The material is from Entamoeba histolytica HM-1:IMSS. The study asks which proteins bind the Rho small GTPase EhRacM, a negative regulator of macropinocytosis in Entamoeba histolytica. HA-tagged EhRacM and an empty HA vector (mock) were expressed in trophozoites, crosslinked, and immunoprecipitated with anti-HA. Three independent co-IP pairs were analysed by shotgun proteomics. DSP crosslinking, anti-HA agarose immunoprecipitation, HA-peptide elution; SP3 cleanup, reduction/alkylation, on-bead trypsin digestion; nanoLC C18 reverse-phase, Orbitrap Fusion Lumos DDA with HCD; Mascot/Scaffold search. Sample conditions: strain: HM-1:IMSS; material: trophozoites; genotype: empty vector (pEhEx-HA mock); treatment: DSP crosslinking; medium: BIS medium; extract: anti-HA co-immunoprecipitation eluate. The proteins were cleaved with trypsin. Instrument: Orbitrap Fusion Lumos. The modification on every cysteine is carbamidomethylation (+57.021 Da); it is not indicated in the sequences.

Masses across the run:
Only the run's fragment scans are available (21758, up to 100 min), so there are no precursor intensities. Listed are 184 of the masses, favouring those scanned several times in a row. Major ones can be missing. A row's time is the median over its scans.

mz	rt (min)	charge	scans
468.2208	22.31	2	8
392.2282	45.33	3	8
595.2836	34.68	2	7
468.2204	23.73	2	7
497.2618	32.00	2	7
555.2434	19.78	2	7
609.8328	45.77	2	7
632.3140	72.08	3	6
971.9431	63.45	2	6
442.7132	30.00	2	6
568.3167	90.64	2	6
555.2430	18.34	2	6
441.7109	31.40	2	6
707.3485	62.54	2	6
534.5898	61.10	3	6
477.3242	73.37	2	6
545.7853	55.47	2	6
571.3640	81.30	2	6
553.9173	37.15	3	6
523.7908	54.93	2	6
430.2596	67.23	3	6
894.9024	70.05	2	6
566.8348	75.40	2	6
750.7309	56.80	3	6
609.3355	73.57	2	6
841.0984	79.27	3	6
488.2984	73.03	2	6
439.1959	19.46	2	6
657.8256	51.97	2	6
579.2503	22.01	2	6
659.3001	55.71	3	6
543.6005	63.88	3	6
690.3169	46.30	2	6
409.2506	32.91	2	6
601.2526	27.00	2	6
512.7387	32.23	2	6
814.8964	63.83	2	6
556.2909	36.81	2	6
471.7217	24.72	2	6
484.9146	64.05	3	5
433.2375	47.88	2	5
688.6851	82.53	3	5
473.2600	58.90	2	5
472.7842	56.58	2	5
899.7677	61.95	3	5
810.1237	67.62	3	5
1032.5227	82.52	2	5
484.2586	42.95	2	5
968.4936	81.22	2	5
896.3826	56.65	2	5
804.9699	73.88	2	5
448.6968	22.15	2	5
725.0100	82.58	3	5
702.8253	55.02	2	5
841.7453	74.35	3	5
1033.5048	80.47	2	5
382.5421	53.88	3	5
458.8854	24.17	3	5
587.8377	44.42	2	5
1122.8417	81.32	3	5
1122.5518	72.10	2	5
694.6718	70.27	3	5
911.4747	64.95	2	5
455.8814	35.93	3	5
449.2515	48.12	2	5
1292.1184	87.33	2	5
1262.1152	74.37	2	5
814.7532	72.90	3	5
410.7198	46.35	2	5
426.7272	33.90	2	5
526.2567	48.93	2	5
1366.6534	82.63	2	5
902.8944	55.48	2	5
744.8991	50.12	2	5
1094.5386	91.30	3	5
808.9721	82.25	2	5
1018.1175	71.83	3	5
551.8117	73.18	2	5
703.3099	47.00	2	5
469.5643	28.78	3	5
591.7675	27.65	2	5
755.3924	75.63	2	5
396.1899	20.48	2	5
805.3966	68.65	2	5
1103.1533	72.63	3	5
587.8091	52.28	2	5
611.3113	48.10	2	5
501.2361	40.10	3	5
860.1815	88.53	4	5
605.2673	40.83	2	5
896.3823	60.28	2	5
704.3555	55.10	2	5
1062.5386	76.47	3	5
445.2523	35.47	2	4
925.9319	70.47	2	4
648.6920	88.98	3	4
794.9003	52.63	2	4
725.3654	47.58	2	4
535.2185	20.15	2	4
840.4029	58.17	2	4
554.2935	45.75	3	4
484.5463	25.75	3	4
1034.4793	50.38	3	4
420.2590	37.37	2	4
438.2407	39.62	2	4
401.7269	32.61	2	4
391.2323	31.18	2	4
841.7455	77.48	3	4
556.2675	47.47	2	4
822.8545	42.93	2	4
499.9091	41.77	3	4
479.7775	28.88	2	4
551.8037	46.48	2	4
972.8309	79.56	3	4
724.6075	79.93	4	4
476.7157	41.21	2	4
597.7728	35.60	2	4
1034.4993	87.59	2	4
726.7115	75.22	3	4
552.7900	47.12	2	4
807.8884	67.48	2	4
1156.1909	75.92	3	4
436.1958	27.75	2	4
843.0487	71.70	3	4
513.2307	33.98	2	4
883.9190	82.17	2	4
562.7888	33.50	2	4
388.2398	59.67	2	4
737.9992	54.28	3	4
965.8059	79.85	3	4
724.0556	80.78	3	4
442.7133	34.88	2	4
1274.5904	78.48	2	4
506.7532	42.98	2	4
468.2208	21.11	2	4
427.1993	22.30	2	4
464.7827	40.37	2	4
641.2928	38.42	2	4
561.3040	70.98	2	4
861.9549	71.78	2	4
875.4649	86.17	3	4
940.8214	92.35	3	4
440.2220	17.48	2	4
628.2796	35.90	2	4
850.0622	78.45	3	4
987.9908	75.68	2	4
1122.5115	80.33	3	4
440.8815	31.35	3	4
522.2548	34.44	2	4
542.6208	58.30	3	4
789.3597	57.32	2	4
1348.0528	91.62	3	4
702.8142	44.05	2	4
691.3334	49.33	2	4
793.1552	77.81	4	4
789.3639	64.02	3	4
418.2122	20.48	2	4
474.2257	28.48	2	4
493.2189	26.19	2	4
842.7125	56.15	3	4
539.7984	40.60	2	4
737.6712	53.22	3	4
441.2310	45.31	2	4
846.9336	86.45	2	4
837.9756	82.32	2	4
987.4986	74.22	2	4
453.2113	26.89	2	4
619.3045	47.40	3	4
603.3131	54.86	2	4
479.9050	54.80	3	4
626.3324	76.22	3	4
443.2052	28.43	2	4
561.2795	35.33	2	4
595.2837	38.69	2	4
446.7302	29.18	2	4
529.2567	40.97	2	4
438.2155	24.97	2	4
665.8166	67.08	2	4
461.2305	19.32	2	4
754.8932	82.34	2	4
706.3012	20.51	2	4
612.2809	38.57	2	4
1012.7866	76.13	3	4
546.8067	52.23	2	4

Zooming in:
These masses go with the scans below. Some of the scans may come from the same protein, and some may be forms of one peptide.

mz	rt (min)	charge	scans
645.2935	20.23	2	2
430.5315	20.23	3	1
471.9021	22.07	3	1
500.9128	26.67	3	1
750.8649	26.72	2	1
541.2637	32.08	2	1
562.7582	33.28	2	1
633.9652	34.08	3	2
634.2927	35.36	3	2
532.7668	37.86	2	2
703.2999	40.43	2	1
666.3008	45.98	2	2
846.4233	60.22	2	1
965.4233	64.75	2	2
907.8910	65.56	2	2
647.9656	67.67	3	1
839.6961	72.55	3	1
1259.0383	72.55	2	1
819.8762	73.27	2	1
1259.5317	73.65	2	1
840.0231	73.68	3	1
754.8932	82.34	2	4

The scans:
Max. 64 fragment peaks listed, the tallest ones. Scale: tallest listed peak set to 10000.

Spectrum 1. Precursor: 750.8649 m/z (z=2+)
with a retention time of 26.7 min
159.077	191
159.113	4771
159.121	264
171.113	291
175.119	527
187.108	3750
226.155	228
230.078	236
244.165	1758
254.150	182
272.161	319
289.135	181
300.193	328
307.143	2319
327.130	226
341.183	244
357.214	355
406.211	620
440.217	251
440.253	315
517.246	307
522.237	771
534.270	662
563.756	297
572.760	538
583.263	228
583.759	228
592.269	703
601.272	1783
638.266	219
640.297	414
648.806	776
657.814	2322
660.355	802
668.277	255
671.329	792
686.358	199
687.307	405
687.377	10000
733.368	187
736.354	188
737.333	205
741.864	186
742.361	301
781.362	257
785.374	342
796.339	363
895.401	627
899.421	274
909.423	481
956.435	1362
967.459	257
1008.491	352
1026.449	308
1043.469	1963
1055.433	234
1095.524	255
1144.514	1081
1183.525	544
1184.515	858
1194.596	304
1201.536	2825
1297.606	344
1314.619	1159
Proposed peptide: SVLGTSGNNHQVCK
P(correct): 99%
From: EGF-like domain-containing protein (EHI_006980, A0A8U0WPN4)
Marked peaks:
mz,ion
307.143,y2
406.211,y3
534.270,y4
671.329,y5
785.374,y6
899.421,y7
956.435,y8
1043.469,y9
522.237,y9++
1144.514,y10
572.760,y10++
1201.536,y11
601.272,y11++
1314.619,y12
657.814,y12++
187.108,b2
300.193,b3
357.214,b4
967.459,b10
1095.524,b11
1194.596,b12
289.135,y2-H2O
517.246,y4-NH3
1026.449,y9-NH3
563.756,y10-H2O++
1183.525,y11-H2O
1184.515,y11-NH3
592.269,y11-H2O++
1297.606,y12-NH3
648.806,y12-H2O++
440.253,b5-H2O
159.113,a2
741.864,precursor-H2O++
159.077,internal GT
171.113,internal LG
254.150,internal LGT-H2O
272.161,internal LGT
742.361,precursor-H2O++ M+1

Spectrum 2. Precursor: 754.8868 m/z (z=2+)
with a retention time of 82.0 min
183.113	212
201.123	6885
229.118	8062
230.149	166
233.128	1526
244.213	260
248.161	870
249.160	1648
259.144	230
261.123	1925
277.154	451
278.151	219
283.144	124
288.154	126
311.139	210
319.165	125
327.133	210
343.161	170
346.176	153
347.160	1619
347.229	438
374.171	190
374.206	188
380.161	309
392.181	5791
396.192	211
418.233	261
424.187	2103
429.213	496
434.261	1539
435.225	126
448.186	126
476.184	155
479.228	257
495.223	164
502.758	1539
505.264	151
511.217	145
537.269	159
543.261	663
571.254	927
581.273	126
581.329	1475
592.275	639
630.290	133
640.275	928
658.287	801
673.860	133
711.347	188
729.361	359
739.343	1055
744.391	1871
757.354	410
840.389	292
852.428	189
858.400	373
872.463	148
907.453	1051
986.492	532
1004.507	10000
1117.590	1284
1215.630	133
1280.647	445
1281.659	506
Proposed peptide: DLYLPYYFSVTK
P(correct): 99%
From: EGF-like domain-containing protein (EHI_006980, A0A8U0WPN4)
Marked peaks:
mz,ion
248.161,y2
347.229,y3
434.261,y4
581.329,y5
744.391,y6
907.453,y7
1004.507,y8
502.758,y8++
1117.590,y9
1280.647,y10
229.118,b2
392.181,b3
505.264,b4
230.149,y2-H2O
986.492,y8-H2O
374.171,b3-H2O
201.123,a2
233.128,internal PY-CO
249.160,internal LY-CO
261.123,internal PY
277.154,internal LY
283.144,internal YF-CO
288.154,internal SVT
311.139,internal YF
327.133,internal YY
374.206,internal YLP
424.187,internal PYY
435.225,internal FSVT
537.269,internal YLPY
571.254,internal PYYF
658.287,internal PYYFS
757.354,internal PYYFSV
1281.659,y10 M+1

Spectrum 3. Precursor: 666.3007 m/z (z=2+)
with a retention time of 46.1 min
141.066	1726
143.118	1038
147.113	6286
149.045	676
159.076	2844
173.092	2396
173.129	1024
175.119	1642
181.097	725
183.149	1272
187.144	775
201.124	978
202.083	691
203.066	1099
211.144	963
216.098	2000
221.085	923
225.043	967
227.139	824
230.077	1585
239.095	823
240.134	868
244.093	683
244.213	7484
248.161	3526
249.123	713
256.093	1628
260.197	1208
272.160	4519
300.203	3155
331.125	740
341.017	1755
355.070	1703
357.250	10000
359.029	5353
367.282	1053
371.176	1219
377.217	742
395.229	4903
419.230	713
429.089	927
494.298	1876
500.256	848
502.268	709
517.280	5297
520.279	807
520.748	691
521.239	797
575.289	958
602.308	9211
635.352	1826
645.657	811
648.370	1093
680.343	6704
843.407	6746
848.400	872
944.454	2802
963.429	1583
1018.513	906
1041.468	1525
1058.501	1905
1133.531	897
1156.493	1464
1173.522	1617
Proposed peptide: ASDNTYYCPLK
P(correct): 99%
From: EGF-like domain-containing protein (EHI_006980, A0A8U0WPN4)
Marked peaks:
mz,ion
147.113,y1
260.197,y2
357.250,y3
517.280,y4
680.343,y5
843.407,y6
944.454,y7
1058.501,y8
1173.522,y9
159.076,b2
500.256,y4-NH3
1041.468,y8-NH3
520.748,y8-H2O++
521.239,y8-NH3++
1156.493,y9-NH3
141.066,b2-H2O
256.093,b3-H2O
331.125,internal DNT
371.176,internal CPL

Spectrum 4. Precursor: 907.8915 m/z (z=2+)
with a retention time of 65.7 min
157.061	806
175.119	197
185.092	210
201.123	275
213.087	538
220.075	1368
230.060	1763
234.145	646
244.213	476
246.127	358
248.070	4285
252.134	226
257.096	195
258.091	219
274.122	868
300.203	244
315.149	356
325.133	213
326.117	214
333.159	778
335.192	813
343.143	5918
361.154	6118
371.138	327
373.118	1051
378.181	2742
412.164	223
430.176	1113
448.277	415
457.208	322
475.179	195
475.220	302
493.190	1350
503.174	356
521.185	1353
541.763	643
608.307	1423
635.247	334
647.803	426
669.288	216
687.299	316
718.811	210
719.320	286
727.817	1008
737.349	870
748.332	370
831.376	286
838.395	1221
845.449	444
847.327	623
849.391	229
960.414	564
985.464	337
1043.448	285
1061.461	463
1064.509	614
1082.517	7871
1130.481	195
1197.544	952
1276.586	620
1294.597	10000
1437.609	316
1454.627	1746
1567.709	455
Proposed peptide: CSLCPDPFTECLTSK
P(correct): 99%
From: EGF-like domain-containing protein (EHI_006980, A0A8U0WPN4)
Marked peaks:
mz,ion
234.145,y2
335.192,y3
448.277,y4
608.307,y5
737.349,y6
838.395,y7
985.464,y8
1082.517,y9
541.763,y9++
1197.544,y10
1294.597,y11
647.803,y11++
1454.627,y12
727.817,y12++
1567.709,y13
248.070,b2
361.154,b3
521.185,b4
1064.509,y9-H2O
1276.586,y11-H2O
1437.609,y12-NH3
718.811,y12-H2O++
230.060,b2-H2O
343.143,b3-H2O
503.174,b4-H2O
220.075,a2
333.159,a3
493.190,a4
185.092,internal PD-CO
201.123,internal SL
213.087,internal PD
246.127,internal LC-CO
258.091,internal CP
274.122,internal LC
373.118,internal CPD
457.208,internal PDPF
475.220,internal PFTE
635.247,internal PFTEC
687.299,internal PDPFTE
748.332,internal PFTECL
719.320,y12-H2O++ M+1

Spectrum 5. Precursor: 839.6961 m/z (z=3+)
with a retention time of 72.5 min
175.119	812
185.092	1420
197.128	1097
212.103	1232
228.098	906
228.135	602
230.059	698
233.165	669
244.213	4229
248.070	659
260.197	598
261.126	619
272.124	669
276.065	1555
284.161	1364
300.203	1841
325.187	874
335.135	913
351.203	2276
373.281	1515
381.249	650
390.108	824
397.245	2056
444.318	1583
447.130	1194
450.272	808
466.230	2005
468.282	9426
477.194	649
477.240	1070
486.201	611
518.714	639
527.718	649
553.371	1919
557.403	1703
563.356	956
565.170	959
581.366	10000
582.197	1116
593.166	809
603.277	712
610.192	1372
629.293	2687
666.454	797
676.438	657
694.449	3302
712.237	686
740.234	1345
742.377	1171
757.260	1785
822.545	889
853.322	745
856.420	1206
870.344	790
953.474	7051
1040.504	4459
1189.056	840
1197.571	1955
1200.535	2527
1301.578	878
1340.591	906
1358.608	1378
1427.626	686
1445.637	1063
Proposed peptide: CDNGYFLTTSGTCSPNLYDGFK
P(correct): 99%
From: EGF-like domain-containing protein (EHI_006980, A0A8U0WPN4)
Marked peaks:
mz,ion
351.203,y3
466.230,y4
629.293,y5
742.377,y6
856.420,y7
953.474,y8
477.240,y8++
1040.504,y9
1200.535,y10
1301.578,y11
1358.608,y12
1445.637,y13
276.065,b2
390.108,b3
447.130,b4
610.192,b5
757.260,b6
870.344,b7
1340.591,y12-H2O
1427.626,y13-H2O
593.166,b5-NH3
740.234,b6-NH3
853.322,b7-NH3
248.070,a2
582.197,a5
325.187,internal PNL
335.135,internal NGY
603.277,internal PNLYD

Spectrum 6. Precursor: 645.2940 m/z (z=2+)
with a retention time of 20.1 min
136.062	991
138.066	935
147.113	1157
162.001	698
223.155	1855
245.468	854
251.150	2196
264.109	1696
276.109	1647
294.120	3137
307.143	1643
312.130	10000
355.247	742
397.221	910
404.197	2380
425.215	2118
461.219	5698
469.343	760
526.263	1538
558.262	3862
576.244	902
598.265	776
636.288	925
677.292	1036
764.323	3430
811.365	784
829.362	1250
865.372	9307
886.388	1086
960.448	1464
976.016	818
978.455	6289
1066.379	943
Proposed peptide: SSHLTSTDGPCK
P(correct): 99%
From: EGF-like domain-containing protein (EHI_006980, A0A8U0WPN4)
Marked peaks:
mz,ion
147.113,y1
307.143,y2
404.197,y3
461.219,y4
576.244,y5
677.292,y6
764.323,y7
865.372,y8
978.455,y9
558.262,y10++
312.130,b3
425.215,b4
526.263,b5
829.362,b8
886.388,b9
960.448,y9-H2O
294.120,b3-H2O
811.365,b8-H2O
397.221,a4
636.288,precursor-H2O++
223.155,internal HL-CO
251.150,internal HL

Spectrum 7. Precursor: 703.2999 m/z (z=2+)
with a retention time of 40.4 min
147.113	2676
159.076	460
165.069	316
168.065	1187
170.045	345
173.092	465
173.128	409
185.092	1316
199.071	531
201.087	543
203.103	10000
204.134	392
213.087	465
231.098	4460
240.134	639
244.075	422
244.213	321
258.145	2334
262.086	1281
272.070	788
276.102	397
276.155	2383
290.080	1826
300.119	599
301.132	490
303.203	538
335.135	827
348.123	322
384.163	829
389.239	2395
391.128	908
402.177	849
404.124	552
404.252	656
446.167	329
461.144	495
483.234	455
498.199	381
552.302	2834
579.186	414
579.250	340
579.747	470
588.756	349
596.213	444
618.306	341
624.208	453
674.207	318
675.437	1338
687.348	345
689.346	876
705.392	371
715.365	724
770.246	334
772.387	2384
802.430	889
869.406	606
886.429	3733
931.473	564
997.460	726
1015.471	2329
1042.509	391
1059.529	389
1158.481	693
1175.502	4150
Proposed peptide: TECENGYYLEK
P(correct): 99%
From: EGF-like domain-containing protein (EHI_006980, A0A8U0WPN4)
Marked peaks:
mz,ion
147.113,y1
276.155,y2
389.239,y3
552.302,y4
715.365,y5
772.387,y6
886.429,y7
1015.471,y8
1175.502,y9
231.098,b2
391.128,b3
258.145,y2-H2O
869.406,y7-NH3
997.460,y8-H2O
1158.481,y9-NH3
579.250,y9-H2O++
579.747,y9-NH3++
213.087,b2-H2O
674.207,b6-NH3
203.103,a2
262.086,internal EC-CO
272.070,internal EC-H2O
290.080,internal EC
335.135,internal NGY
404.124,internal CEN
461.144,internal CENG
498.199,internal NGYY

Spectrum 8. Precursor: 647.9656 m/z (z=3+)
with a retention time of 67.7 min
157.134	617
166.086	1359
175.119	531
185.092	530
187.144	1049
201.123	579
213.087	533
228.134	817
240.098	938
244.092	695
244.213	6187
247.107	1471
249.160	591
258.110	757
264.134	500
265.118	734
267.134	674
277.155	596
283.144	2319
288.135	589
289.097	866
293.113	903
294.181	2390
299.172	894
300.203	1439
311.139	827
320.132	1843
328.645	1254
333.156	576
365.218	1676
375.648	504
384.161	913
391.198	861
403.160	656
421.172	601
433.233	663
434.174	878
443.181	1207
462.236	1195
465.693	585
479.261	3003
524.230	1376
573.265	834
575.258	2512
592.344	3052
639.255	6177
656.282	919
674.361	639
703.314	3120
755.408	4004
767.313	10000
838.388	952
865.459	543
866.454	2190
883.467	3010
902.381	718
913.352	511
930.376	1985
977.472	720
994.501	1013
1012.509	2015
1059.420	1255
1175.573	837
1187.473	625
Proposed peptide: M(ox)RGYDQYEQYLNAFK
P(correct): 99%
From: EGF-like domain-containing protein (EHI_006980, A0A8U0WPN4)
Marked peaks:
mz,ion
294.181,y2
365.218,y3
479.261,y4
592.344,y5
755.408,y6
883.467,y7
1012.509,y8
1175.573,y9
524.230,b4
639.255,b5
320.132,b5++
767.313,b6
384.161,b6++
930.376,b7
465.693,b7++
1059.420,b8
1187.473,b9
277.155,y2-NH3
462.236,y4-NH3
994.501,y8-H2O
575.258,b5-CH4SO
703.314,b6-CH4SO
375.648,b6-NH3++
913.352,b7-NH3
902.381,a7
228.134,internal LN
240.098,internal EQ-H2O
244.092,internal DQ
258.110,internal EQ
265.118,internal YE-CO
293.113,internal YE
299.172,internal LNA
333.156,internal NAF
391.198,internal YLN
403.160,internal QYE-H2O
421.172,internal QYE

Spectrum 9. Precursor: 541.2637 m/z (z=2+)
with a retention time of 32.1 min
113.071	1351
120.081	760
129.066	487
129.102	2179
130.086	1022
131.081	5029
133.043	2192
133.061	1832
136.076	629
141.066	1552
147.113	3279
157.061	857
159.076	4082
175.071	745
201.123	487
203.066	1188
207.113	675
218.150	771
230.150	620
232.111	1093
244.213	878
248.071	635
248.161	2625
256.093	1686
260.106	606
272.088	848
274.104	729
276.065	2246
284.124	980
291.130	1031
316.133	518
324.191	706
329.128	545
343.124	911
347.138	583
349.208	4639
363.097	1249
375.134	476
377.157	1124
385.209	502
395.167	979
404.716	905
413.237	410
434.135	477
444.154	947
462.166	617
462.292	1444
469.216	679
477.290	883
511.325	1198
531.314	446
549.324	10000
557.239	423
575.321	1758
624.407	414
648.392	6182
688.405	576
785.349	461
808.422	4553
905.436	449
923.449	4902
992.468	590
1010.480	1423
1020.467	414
Proposed peptide: ASDCVSITTK
P(correct): 99%
From: EGF-like domain-containing protein (EHI_006980, A0A8U0WPN4)
Marked peaks:
mz,ion
147.113,y1
248.161,y2
349.208,y3
462.292,y4
549.324,y5
648.392,y6
808.422,y7
404.716,y7++
923.449,y8
1010.480,y9
159.076,b2
274.104,b3
434.135,b4
129.102,y1-H2O
130.086,y1-NH3
230.150,y2-H2O
531.314,y5-H2O
905.436,y8-H2O
992.468,y9-H2O
141.066,b2-H2O
256.093,b3-H2O
131.081,a2
175.071,internal SD-CO
201.123,internal SI
203.066,internal SD
232.111,internal CV-CO
248.071,internal DC-CO
260.106,internal CV
276.065,internal DC
329.128,internal CVS-H2O
347.138,internal CVS
363.097,internal SDC
375.134,internal DCV
462.166,internal SDCV
133.043,C(cam) immonium

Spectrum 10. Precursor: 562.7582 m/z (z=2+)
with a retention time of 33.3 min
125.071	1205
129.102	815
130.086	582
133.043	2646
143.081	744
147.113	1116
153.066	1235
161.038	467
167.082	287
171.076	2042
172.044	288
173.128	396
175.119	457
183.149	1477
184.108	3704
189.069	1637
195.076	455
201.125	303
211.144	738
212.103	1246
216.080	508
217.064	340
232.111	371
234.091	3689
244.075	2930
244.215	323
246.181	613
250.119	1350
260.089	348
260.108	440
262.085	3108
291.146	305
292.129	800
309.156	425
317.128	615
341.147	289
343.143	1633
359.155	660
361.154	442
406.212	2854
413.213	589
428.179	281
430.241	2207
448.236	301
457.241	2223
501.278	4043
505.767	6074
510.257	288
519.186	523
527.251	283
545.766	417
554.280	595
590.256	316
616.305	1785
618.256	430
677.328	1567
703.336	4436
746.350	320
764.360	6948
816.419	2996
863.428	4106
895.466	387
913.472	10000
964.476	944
Proposed peptide: CTVSDGVCVK
P(correct): 99%
From: EGF-like domain-containing protein (EHI_006980, A0A8U0WPN4)
Marked peaks:
mz,ion
147.113,y1
246.181,y2
406.212,y3
677.328,y6
764.360,y7
863.428,y8
964.476,y9
262.085,b2
361.154,b3
129.102,y1-H2O
130.086,y1-NH3
746.350,y7-H2O
244.075,b2-H2O
343.143,b3-H2O
133.043,a1
234.091,a2
260.089,internal SDG
317.128,internal GVC
359.155,internal VSDG
Likely co-fragmented peptide: NPPLSDAPGTR/2 at m/z 562.79, with y1 175.119, b2 212.103, b3 309.156, y4 430.241, y5 501.278, y6 616.305, y7 703.336, y8 816.419, y9 913.472

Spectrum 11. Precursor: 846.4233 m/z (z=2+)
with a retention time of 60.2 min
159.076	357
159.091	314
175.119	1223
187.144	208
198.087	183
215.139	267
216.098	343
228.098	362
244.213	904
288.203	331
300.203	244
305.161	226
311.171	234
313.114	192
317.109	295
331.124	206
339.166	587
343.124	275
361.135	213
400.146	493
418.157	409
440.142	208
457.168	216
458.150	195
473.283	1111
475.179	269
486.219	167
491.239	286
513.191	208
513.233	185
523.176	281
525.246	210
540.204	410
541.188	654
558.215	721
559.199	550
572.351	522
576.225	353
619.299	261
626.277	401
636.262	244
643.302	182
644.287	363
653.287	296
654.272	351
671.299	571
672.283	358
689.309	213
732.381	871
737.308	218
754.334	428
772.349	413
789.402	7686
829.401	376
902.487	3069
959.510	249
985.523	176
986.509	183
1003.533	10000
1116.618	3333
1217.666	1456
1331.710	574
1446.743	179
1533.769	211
Proposed peptide: GTSDNTITIGCVGQLR
P(correct): 99%
From: EGF-like domain-containing protein (EHI_006980, A0A8U0WPN4)
Marked peaks:
mz,ion
175.119,y1
288.203,y2
473.283,y4
572.351,y5
732.381,y6
789.402,y7
902.487,y8
1003.533,y9
1116.618,y10
1217.666,y11
1331.710,y12
1446.743,y13
1533.769,y14
159.076,b2
361.135,b4
475.179,b5
576.225,b6
689.309,b7
985.523,y9-H2O
986.509,y9-NH3
228.098,b3-H2O
343.124,b4-H2O
457.168,b5-H2O
458.150,b5-NH3
558.215,b6-H2O
559.199,b6-NH3
671.299,b7-H2O
672.283,b7-NH3
772.349,b8-H2O
187.144,internal TI-CO
198.087,internal NT-H2O
215.139,internal TI
216.098,internal NT
313.114,internal DNT-H2O
317.109,internal SDN
331.124,internal DNT
418.157,internal TSDN

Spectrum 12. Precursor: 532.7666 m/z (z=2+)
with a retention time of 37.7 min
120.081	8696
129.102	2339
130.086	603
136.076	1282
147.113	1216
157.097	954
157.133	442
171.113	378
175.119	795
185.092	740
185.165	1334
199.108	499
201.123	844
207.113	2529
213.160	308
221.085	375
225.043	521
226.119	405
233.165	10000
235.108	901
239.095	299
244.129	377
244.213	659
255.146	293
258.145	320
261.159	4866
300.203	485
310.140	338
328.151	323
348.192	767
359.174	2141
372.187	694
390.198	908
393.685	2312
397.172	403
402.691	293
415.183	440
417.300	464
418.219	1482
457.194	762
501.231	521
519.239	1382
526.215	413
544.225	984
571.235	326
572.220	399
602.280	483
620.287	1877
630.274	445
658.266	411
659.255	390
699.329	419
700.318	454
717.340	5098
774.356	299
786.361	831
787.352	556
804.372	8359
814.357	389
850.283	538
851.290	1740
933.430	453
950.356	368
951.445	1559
Proposed peptide: LFSPTEENK
P(correct): 99%
From: EGF-like domain-containing protein (EHI_006980, A0A8U0WPN4)
Marked peaks:
mz,ion
147.113,y1
390.198,y3
519.239,y4
620.287,y5
717.340,y6
359.174,y6++
402.691,y7++
951.445,y8
261.159,b2
348.192,b3
804.372,b7
129.102,y1-H2O
130.086,y1-NH3
244.129,y2-NH3
372.187,y3-H2O
501.231,y4-H2O
602.280,y5-H2O
699.329,y6-H2O
700.318,y6-NH3
787.352,y7-NH3
393.685,y7-H2O++
933.430,y8-H2O
786.361,b7-H2O
233.165,a2
157.097,internal SP-CO
171.113,internal PT-CO
185.092,internal SP
199.108,internal PT
207.113,internal FS-CO
235.108,internal FS
310.140,internal PTE-H2O
328.151,internal PTE
415.183,internal SPTE
457.194,internal PTEE
571.235,internal PTEEN
120.081,F immonium

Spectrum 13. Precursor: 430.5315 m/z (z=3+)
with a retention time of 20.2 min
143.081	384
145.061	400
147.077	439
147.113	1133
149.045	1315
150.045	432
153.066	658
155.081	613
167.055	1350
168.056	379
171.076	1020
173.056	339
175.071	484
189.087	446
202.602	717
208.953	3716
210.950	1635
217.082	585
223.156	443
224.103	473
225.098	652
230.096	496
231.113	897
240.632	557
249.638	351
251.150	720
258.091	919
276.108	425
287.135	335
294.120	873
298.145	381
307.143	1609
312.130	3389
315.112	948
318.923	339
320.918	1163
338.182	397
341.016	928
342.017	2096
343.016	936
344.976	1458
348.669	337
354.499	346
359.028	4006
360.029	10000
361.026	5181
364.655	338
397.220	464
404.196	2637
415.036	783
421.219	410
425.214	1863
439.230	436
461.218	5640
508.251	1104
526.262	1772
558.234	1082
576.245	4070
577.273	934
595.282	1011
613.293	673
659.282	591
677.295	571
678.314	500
Same neutral mass as scan 6, at another charge and at about the same time. Shared peaks include scan 6's b4, b5, y1, y2, y3, y4, y5 and y6.
Proposed peptide: SSHLTSTDGPCK
P(correct): 99%
From: EGF-like domain-containing protein (EHI_006980, A0A8U0WPN4)
Marked peaks:
mz,ion
147.113,y1
307.143,y2
404.196,y3
202.602,y3++
461.218,y4
231.113,y4++
576.245,y5
677.295,y6
175.071,b2
312.130,b3
425.214,b4
526.262,b5
613.293,b6
558.234,y5-H2O
659.282,y6-H2O
294.120,b3-H2O
508.251,b5-H2O
595.282,b6-H2O
298.145,b6-H2O++
348.669,b7-H2O++
147.077,a2
397.220,a4
315.112,internal GPC
338.182,internal SHL
439.230,internal SHLT

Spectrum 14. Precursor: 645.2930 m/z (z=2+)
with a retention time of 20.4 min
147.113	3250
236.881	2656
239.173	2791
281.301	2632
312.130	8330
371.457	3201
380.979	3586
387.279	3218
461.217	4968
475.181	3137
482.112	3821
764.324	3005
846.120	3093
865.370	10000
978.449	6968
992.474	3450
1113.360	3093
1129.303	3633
The same neutral mass as scan 13, at another charge and at about the same time. Shared peaks include scan 13's b3, y1 and y4.
Proposed peptide: SSHLTSTDGPCK
P(correct): 90%
From: EGF-like domain-containing protein (EHI_006980, A0A8U0WPN4)
Marked peaks:
mz,ion
147.113,y1
461.217,y4
764.324,y7
865.370,y8
978.449,y9
312.130,b3

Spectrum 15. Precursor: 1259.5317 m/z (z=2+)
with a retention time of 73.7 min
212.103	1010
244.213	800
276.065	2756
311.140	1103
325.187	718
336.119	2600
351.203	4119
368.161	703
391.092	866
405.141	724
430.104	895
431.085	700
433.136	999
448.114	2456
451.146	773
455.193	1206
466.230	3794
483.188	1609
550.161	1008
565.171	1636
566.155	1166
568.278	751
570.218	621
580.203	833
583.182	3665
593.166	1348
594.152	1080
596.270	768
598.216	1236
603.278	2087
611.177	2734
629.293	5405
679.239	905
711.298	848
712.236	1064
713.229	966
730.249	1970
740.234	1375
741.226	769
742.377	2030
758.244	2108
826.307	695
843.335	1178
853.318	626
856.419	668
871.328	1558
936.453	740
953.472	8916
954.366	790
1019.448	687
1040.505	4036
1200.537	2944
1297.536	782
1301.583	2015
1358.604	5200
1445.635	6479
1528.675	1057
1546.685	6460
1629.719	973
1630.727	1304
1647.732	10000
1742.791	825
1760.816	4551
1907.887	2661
Compared with scan 5, the neutral mass is about 0.98 Da heavier. The peaks in common include scan 5's y6, y7, y8, y9, y10, y11, y12 and y13. Shifted by that mass: that scan's b3 to 391.092, b4 to 448.114, b5 to 611.177, b6 to 758.244, b7 to 871.328.
Proposed peptide: CDN(deam)GYFLTTSGTCSPNLYDGFK
P(correct): 99%
From: EGF-like domain-containing protein (EHI_006980, A0A8U0WPN4)
Marked peaks:
mz,ion
351.203,y3
466.230,y4
629.293,y5
742.377,y6
856.419,y7
953.472,y8
1040.505,y9
1200.537,y10
1301.583,y11
1358.604,y12
1445.635,y13
1546.685,y14
1647.732,y15
1760.816,y16
1907.887,y17
276.065,b2
391.092,b3
448.114,b4
611.177,b5
758.244,b6
871.328,b7
936.453,y8-NH3
1528.675,y14-H2O
1629.719,y15-H2O
1742.791,y16-H2O
430.104,b4-H2O
431.085,b4-NH3
593.166,b5-H2O
594.152,b5-NH3
740.234,b6-H2O
741.226,b6-NH3
853.318,b7-H2O
954.366,b8-H2O
583.182,a5
730.249,a6
843.335,a7
212.103,internal PN
311.140,internal YF
325.187,internal PNL
336.119,internal N(deam)GY
368.161,internal GYF
451.146,internal DN(deam)GY
483.188,internal N(deam)GYF
603.278,internal PNLYD
1630.727,y15-H2O M+1

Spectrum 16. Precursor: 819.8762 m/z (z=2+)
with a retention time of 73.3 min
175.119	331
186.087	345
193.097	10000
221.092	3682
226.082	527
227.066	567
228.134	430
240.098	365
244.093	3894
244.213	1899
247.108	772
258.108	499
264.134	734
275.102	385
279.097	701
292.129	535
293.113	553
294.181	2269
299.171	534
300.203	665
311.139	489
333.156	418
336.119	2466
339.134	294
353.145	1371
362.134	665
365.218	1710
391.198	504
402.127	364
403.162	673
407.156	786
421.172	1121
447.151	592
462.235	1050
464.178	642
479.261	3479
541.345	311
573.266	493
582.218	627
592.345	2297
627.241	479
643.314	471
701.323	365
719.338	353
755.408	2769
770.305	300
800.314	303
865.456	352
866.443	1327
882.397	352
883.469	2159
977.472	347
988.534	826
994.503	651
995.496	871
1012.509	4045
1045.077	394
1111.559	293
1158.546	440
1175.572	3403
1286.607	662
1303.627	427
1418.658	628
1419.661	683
Compared with scan 8, this peptide measures about 303.14 Da lighter. Recurring here: scan 8's y2, y3, y4, y5, y6, y7, y8 and y9. Shifted by that mass: scan 8's b4 to 221.092 (b2 here), b5 to 336.119 (b3 here), b6 to 464.178 (b4 here), b7 to 627.241 (b5 here).
Proposed peptide: GYDQYEQYLNAFK
P(correct): 99%
From: EGF-like domain-containing protein (EHI_006980, A0A8U0WPN4)
Marked peaks:
mz,ion
294.181,y2
365.218,y3
479.261,y4
592.345,y5
755.408,y6
883.469,y7
1012.509,y8
1175.572,y9
1303.627,y10
1418.658,y11
221.092,b2
336.119,b3
464.178,b4
627.241,b5
462.235,y4-NH3
866.443,y7-NH3
994.503,y8-H2O
1158.546,y9-NH3
1286.607,y10-NH3
643.314,y10-H2O++
701.323,y11-NH3++
447.151,b4-NH3
193.097,a2
186.087,internal NA
228.134,internal LN
240.098,internal EQ-H2O
244.093,internal DQ
258.108,internal EQ
264.134,internal QY-CO
275.102,internal YE-H2O
279.097,internal YD
292.129,internal QY
293.113,internal YE
299.171,internal LNA
333.156,internal NAF
391.198,internal YLN
403.162,internal QYE-H2O
407.156,internal YDQ
421.172,internal QYE
1419.661,y11 M+1

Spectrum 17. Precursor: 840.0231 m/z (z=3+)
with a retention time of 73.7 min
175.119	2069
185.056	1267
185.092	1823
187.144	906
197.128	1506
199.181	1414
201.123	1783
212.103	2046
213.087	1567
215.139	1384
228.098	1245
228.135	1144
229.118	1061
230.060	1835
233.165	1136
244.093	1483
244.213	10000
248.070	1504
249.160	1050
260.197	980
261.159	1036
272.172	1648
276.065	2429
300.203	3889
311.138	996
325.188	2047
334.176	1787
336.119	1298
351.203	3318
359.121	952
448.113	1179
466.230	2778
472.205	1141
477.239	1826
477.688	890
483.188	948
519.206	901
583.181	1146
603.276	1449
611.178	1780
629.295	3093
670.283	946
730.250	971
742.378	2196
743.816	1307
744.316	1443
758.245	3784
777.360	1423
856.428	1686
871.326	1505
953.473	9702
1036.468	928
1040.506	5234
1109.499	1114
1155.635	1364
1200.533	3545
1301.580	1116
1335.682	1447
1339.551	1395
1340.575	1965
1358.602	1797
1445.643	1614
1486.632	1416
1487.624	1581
The same neutral mass as scan 15, in a different charge state and at about the same time. Shared peaks include scan 15's y6, y7, y8, y9, y10, y11, y12 and y13.
Proposed peptide: CDN(deam)GYFLTTSGTCSPNLYDGFK
P(correct): 95%
From: EGF-like domain-containing protein (EHI_006980, A0A8U0WPN4)
Marked peaks:
mz,ion
351.203,y3
466.230,y4
629.295,y5
742.378,y6
856.428,y7
953.473,y8
477.239,y8++
1040.506,y9
1200.533,y10
1301.580,y11
1358.602,y12
1445.643,y13
276.065,b2
448.113,b4
611.178,b5
758.245,b6
871.326,b7
334.176,y3-NH3
248.070,a2
583.181,a5
730.250,a6
185.092,internal SP
187.144,internal LT-CO
197.128,internal LT-H2O
212.103,internal PN
215.139,internal LT
228.135,internal NL
233.165,internal FL-CO
261.159,internal FL
311.138,internal YF
325.188,internal PNL
336.119,internal N(deam)GY
483.188,internal N(deam)GYF
603.276,internal PNLYD

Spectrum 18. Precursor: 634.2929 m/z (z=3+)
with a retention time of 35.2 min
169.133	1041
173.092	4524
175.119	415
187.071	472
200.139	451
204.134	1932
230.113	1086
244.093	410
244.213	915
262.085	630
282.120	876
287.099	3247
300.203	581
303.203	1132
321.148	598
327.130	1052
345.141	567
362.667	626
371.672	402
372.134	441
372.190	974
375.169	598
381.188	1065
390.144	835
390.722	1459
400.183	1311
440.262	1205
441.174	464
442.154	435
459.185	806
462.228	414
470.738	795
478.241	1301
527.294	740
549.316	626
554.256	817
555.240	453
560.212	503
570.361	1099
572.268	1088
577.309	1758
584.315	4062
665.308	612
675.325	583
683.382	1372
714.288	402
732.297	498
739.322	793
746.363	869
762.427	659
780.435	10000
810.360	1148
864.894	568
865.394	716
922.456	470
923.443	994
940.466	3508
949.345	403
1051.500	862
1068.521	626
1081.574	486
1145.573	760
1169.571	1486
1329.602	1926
Proposed peptide: TAN(deam)GNICTQCPVGSHVGK
P(correct): 95%
From: EGF-like domain-containing protein (EHI_006980, A0A8U0WPN4)
Marked peaks:
mz,ion
204.134,y2
303.203,y3
440.262,y4
527.294,y5
584.315,y6
683.382,y7
780.435,y8
390.722,y8++
940.466,y9
470.738,y9++
1068.521,y10
1169.571,y11
1329.602,y12
665.308,y12++
864.894,y16++
173.092,b2
345.141,b4
459.185,b5
572.268,b6
732.297,b7
762.427,y8-H2O
922.456,y9-H2O
923.443,y9-NH3
462.228,y9-NH3++
1051.500,y10-NH3
327.130,b4-H2O
441.174,b5-H2O
442.154,b5-NH3
554.256,b6-H2O
555.240,b6-NH3
714.288,b7-H2O
187.071,internal AN(deam)
230.113,internal TQ
244.093,internal AN(deam)G
262.085,internal CT
282.120,internal GSH
287.099,internal N(deam)GN
372.134,internal CTQ-H2O
375.169,internal ICT
381.188,internal VGSH
390.144,internal CTQ
400.183,internal N(deam)GNI
478.241,internal PVGSH
577.309,internal PVGSHV
865.394,y16++ M+1

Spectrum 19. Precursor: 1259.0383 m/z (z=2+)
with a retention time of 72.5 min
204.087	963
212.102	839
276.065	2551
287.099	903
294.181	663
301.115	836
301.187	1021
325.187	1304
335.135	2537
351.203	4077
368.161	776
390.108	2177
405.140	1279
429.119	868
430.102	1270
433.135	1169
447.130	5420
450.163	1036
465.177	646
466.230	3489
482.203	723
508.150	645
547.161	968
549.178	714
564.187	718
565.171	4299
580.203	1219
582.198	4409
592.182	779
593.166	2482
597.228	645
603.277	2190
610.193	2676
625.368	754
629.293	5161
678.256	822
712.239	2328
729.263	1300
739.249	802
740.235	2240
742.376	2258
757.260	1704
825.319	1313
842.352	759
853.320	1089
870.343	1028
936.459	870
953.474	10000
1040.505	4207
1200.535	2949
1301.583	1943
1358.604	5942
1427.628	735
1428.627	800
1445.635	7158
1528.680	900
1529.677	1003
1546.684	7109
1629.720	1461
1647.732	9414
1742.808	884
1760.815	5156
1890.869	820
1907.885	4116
Same neutral mass as scan 5, at another charge and at about the same time. Shared peaks include that scan's y5, y6, y8, y9, y10, y11, y12 and y13.
Proposed peptide: CDNGYFLTTSGTCSPNLYDGFK
P(correct): 99%
From: EGF-like domain-containing protein (EHI_006980, A0A8U0WPN4)
Marked peaks:
mz,ion
294.181,y2
351.203,y3
466.230,y4
629.293,y5
742.376,y6
953.474,y8
1040.505,y9
1200.535,y10
1301.583,y11
1358.604,y12
1445.635,y13
1546.684,y14
1647.732,y15
1760.815,y16
1907.885,y17
276.065,b2
390.108,b3
447.130,b4
610.193,b5
757.260,b6
870.343,b7
1427.628,y13-H2O
1528.680,y14-H2O
1629.720,y15-H2O
1742.808,y16-H2O
1890.869,y17-NH3
429.119,b4-H2O
430.102,b4-NH3
592.182,b5-H2O
593.166,b5-NH3
739.249,b6-H2O
740.235,b6-NH3
853.320,b7-NH3
582.198,a5
729.263,a6
842.352,a7
212.102,internal PN
287.099,internal DNG
325.187,internal PNL
335.135,internal NGY
368.161,internal GYF
450.163,internal DNGY
482.203,internal NGYF
603.277,internal PNLYD
1428.627,y13-H2O M+1
1529.677,y14-H2O M+1

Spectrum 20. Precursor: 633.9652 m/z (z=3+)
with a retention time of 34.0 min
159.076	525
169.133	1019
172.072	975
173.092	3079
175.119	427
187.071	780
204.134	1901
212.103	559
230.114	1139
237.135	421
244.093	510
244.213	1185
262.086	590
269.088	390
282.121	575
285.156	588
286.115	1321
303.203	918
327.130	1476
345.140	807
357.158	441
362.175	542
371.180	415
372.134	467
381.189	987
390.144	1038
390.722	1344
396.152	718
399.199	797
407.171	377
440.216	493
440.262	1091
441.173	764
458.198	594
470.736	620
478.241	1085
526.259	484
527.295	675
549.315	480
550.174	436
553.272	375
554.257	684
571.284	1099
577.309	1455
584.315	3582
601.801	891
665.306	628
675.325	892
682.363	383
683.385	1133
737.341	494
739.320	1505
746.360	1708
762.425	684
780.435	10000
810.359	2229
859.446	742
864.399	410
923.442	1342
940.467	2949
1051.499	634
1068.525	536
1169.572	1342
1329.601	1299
Against scan 18, this peptide measures about 0.98 Da lighter. The peaks in common include that scan's y8, y8++, y9, y9++, y10, y11, y12 and y12++. Moved by the same mass, divided by the ion's charge: scan 18's b5 to 458.198, b6 to 571.284, y16++ to 864.399.
Proposed peptide: TANGNICTQCPVGSHVGK
P(correct): 98%
From: EGF-like domain-containing protein (EHI_006980, A0A8U0WPN4)
Marked peaks:
mz,ion
204.134,y2
303.203,y3
440.262,y4
527.295,y5
584.315,y6
683.385,y7
780.435,y8
390.722,y8++
940.467,y9
470.736,y9++
1068.525,y10
1169.572,y11
1329.601,y12
665.306,y12++
864.399,y16++
173.092,b2
458.198,b5
571.284,b6
762.425,y8-H2O
923.442,y9-NH3
1051.499,y10-NH3
526.259,y10-NH3++
327.130,b4-NH3
441.173,b5-NH3
553.272,b6-H2O
554.257,b6-NH3
172.072,internal NG
212.103,internal TQ-H2O
230.114,internal TQ
237.135,internal HV
262.086,internal CT
282.121,internal GSH
285.156,internal GNI
286.115,internal NGN
357.158,internal CPV
372.134,internal CTQ-H2O
381.189,internal VGSH
390.144,internal CTQ
399.199,internal NGNI
478.241,internal PVGSH
550.174,internal CTQC
577.309,internal PVGSHV
Likely co-fragmented peptide: DAGTIAGM(ox)NVM(ox)R/2 at m/z 634.29, with y1 175.119, b2 187.071, b3 244.093, b4 345.140, y6 739.320, y7 810.359

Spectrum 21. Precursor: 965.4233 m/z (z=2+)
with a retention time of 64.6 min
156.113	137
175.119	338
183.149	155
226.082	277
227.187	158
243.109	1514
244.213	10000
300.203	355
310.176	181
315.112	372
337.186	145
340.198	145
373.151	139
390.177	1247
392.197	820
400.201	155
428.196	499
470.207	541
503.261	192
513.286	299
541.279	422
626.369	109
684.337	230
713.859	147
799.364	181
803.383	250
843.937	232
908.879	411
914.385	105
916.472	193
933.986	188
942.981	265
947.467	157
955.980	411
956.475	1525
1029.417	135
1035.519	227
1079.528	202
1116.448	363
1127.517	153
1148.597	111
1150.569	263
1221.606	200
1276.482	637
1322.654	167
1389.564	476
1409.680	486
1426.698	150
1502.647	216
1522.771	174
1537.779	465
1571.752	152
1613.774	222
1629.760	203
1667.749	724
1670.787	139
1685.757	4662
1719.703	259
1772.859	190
Proposed peptide: LPGCLLCSDDDTICYK
P(correct): 90%
From: EGF-like domain-containing protein (EHI_006980, A0A8U0WPN4)
Marked peaks:
mz,ion
310.176,y2
470.207,y3
684.337,y5
799.364,y6
914.385,y7
1029.417,y8
1116.448,y9
1276.482,y10
1389.564,y11
1502.647,y12
1719.703,y14
908.879,y15++
428.196,b4
541.279,b5
183.149,a2
400.201,a4
513.286,a5

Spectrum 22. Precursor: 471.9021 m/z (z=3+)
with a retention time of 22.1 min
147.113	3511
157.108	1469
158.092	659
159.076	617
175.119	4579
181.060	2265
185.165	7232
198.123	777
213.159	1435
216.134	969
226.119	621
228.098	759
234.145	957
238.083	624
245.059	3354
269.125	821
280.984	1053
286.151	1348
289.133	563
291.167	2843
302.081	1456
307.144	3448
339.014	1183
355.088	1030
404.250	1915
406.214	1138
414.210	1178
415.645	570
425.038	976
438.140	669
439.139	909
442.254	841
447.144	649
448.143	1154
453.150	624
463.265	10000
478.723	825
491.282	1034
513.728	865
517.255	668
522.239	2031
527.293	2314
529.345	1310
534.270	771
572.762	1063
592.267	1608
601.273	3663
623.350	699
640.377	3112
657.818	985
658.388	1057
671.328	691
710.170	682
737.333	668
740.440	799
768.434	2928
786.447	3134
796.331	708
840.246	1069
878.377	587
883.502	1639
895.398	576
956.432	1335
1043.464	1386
Against scan 1, the neutral mass is about 87.03 Da lighter. The peaks in common include scan 1's y4, y5, y8, y9, y9++, y10++, y11++ and y12++. Shifted by that mass: that scan's b3 to 213.159 (b2 here).
Proposed peptide: VLGTSGNNHQVCK
P(correct): 99%
From: EGF-like domain-containing protein (EHI_006980, A0A8U0WPN4)
Marked peaks:
mz,ion
147.113,y1
307.144,y2
406.214,y3
534.270,y4
671.328,y5
956.432,y8
478.723,y8++
1043.464,y9
522.239,y9++
572.762,y10++
601.273,y11++
657.818,y12++
213.159,b2
289.133,y2-H2O
513.728,y9-NH3++
592.267,y11-H2O++
185.165,a2

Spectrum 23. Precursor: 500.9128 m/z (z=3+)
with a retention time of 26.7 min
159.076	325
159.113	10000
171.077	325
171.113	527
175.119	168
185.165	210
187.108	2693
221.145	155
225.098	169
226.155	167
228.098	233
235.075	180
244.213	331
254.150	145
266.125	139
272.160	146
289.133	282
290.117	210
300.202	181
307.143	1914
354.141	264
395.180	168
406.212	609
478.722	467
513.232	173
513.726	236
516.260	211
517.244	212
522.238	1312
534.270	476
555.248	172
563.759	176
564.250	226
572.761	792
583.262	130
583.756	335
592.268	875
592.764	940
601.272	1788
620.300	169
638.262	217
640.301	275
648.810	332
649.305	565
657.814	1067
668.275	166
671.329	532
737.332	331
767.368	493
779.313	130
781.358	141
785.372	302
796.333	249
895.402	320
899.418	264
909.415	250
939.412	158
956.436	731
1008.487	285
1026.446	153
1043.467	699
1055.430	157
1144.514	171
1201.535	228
Same neutral mass as scan 1, in a different charge state and at about the same time. Recurring here: scan 1's y8, y9, y9++, y10, y10++, y11, y11++ and y12++.
Proposed peptide: SVLGTSGNNHQVCK
P(correct): 99%
From: EGF-like domain-containing protein (EHI_006980, A0A8U0WPN4)
Marked peaks:
mz,ion
307.143,y2
406.212,y3
534.270,y4
671.329,y5
785.372,y6
899.418,y7
956.436,y8
478.722,y8++
1043.467,y9
522.238,y9++
1144.514,y10
572.761,y10++
1201.535,y11
601.272,y11++
657.814,y12++
187.108,b2
289.133,y2-H2O
290.117,y2-NH3
516.260,y4-H2O
517.244,y4-NH3
939.412,y8-NH3
1026.446,y9-NH3
513.232,y9-H2O++
513.726,y9-NH3++
563.759,y10-H2O++
564.250,y10-NH3++
592.268,y11-H2O++
592.764,y11-NH3++
648.810,y12-H2O++
649.305,y12-NH3++
159.113,a2
159.076,internal GT
171.113,internal LG
254.150,internal LGT-H2O
266.125,internal HQ
272.160,internal LGT

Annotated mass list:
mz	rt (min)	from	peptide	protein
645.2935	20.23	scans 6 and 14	SSHLTSTDGPCK	EGF-like domain-containing protein (A0A8U0WPN4)
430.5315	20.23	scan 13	SSHLTSTDGPCK	EGF-like domain-containing protein (A0A8U0WPN4)
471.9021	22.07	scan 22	VLGTSGNNHQVCK	EGF-like domain-containing protein (A0A8U0WPN4)
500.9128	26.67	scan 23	SVLGTSGNNHQVCK	EGF-like domain-containing protein (A0A8U0WPN4)
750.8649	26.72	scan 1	SVLGTSGNNHQVCK	EGF-like domain-containing protein (A0A8U0WPN4)
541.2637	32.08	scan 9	ASDCVSITTK	EGF-like domain-containing protein (A0A8U0WPN4)
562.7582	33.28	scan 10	CTVSDGVCVK	EGF-like domain-containing protein (A0A8U0WPN4)
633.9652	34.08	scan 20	TANGNICTQCPVGSHVGK	EGF-like domain-containing protein (A0A8U0WPN4)
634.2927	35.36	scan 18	TAN(deam)GNICTQCPVGSHVGK	EGF-like domain-containing protein (A0A8U0WPN4)
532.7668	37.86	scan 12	LFSPTEENK	EGF-like domain-containing protein (A0A8U0WPN4)
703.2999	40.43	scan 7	TECENGYYLEK	EGF-like domain-containing protein (A0A8U0WPN4)
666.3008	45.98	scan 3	ASDNTYYCPLK	EGF-like domain-containing protein (A0A8U0WPN4)
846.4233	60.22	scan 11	GTSDNTITIGCVGQLR	EGF-like domain-containing protein (A0A8U0WPN4)
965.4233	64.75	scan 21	LPGCLLCSDDDTICYK	EGF-like domain-containing protein (A0A8U0WPN4)
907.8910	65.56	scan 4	CSLCPDPFTECLTSK	EGF-like domain-containing protein (A0A8U0WPN4)
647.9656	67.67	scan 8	M(ox)RGYDQYEQYLNAFK	EGF-like domain-containing protein (A0A8U0WPN4)
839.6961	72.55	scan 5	CDNGYFLTTSGTCSPNLYDGFK	EGF-like domain-containing protein (A0A8U0WPN4)
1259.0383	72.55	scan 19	CDNGYFLTTSGTCSPNLYDGFK	EGF-like domain-containing protein (A0A8U0WPN4)
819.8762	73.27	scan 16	GYDQYEQYLNAFK	EGF-like domain-containing protein (A0A8U0WPN4)
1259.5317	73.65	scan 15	CDN(deam)GYFLTTSGTCSPNLYDGFK	EGF-like domain-containing protein (A0A8U0WPN4)
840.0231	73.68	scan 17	CDN(deam)GYFLTTSGTCSPNLYDGFK	EGF-like domain-containing protein (A0A8U0WPN4)
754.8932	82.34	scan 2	DLYLPYYFSVTK	EGF-like domain-containing protein (A0A8U0WPN4)

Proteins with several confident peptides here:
- Scans 1, 2, 3, 4, 5, 6, 7, 8, 9, 10, 11, 12, 13, 14, 15, 16, 17, 18, 19, 20, 21, 22 and 23: 16 peptides of EGF-like domain-containing protein (EHI_006980, A0A8U0WPN4). These scans cover residues 276-285, 290-298, 302-323, 328-338, 345-359, 370-397, 416-483, 503-512 and 519-536 of its 1101 residues.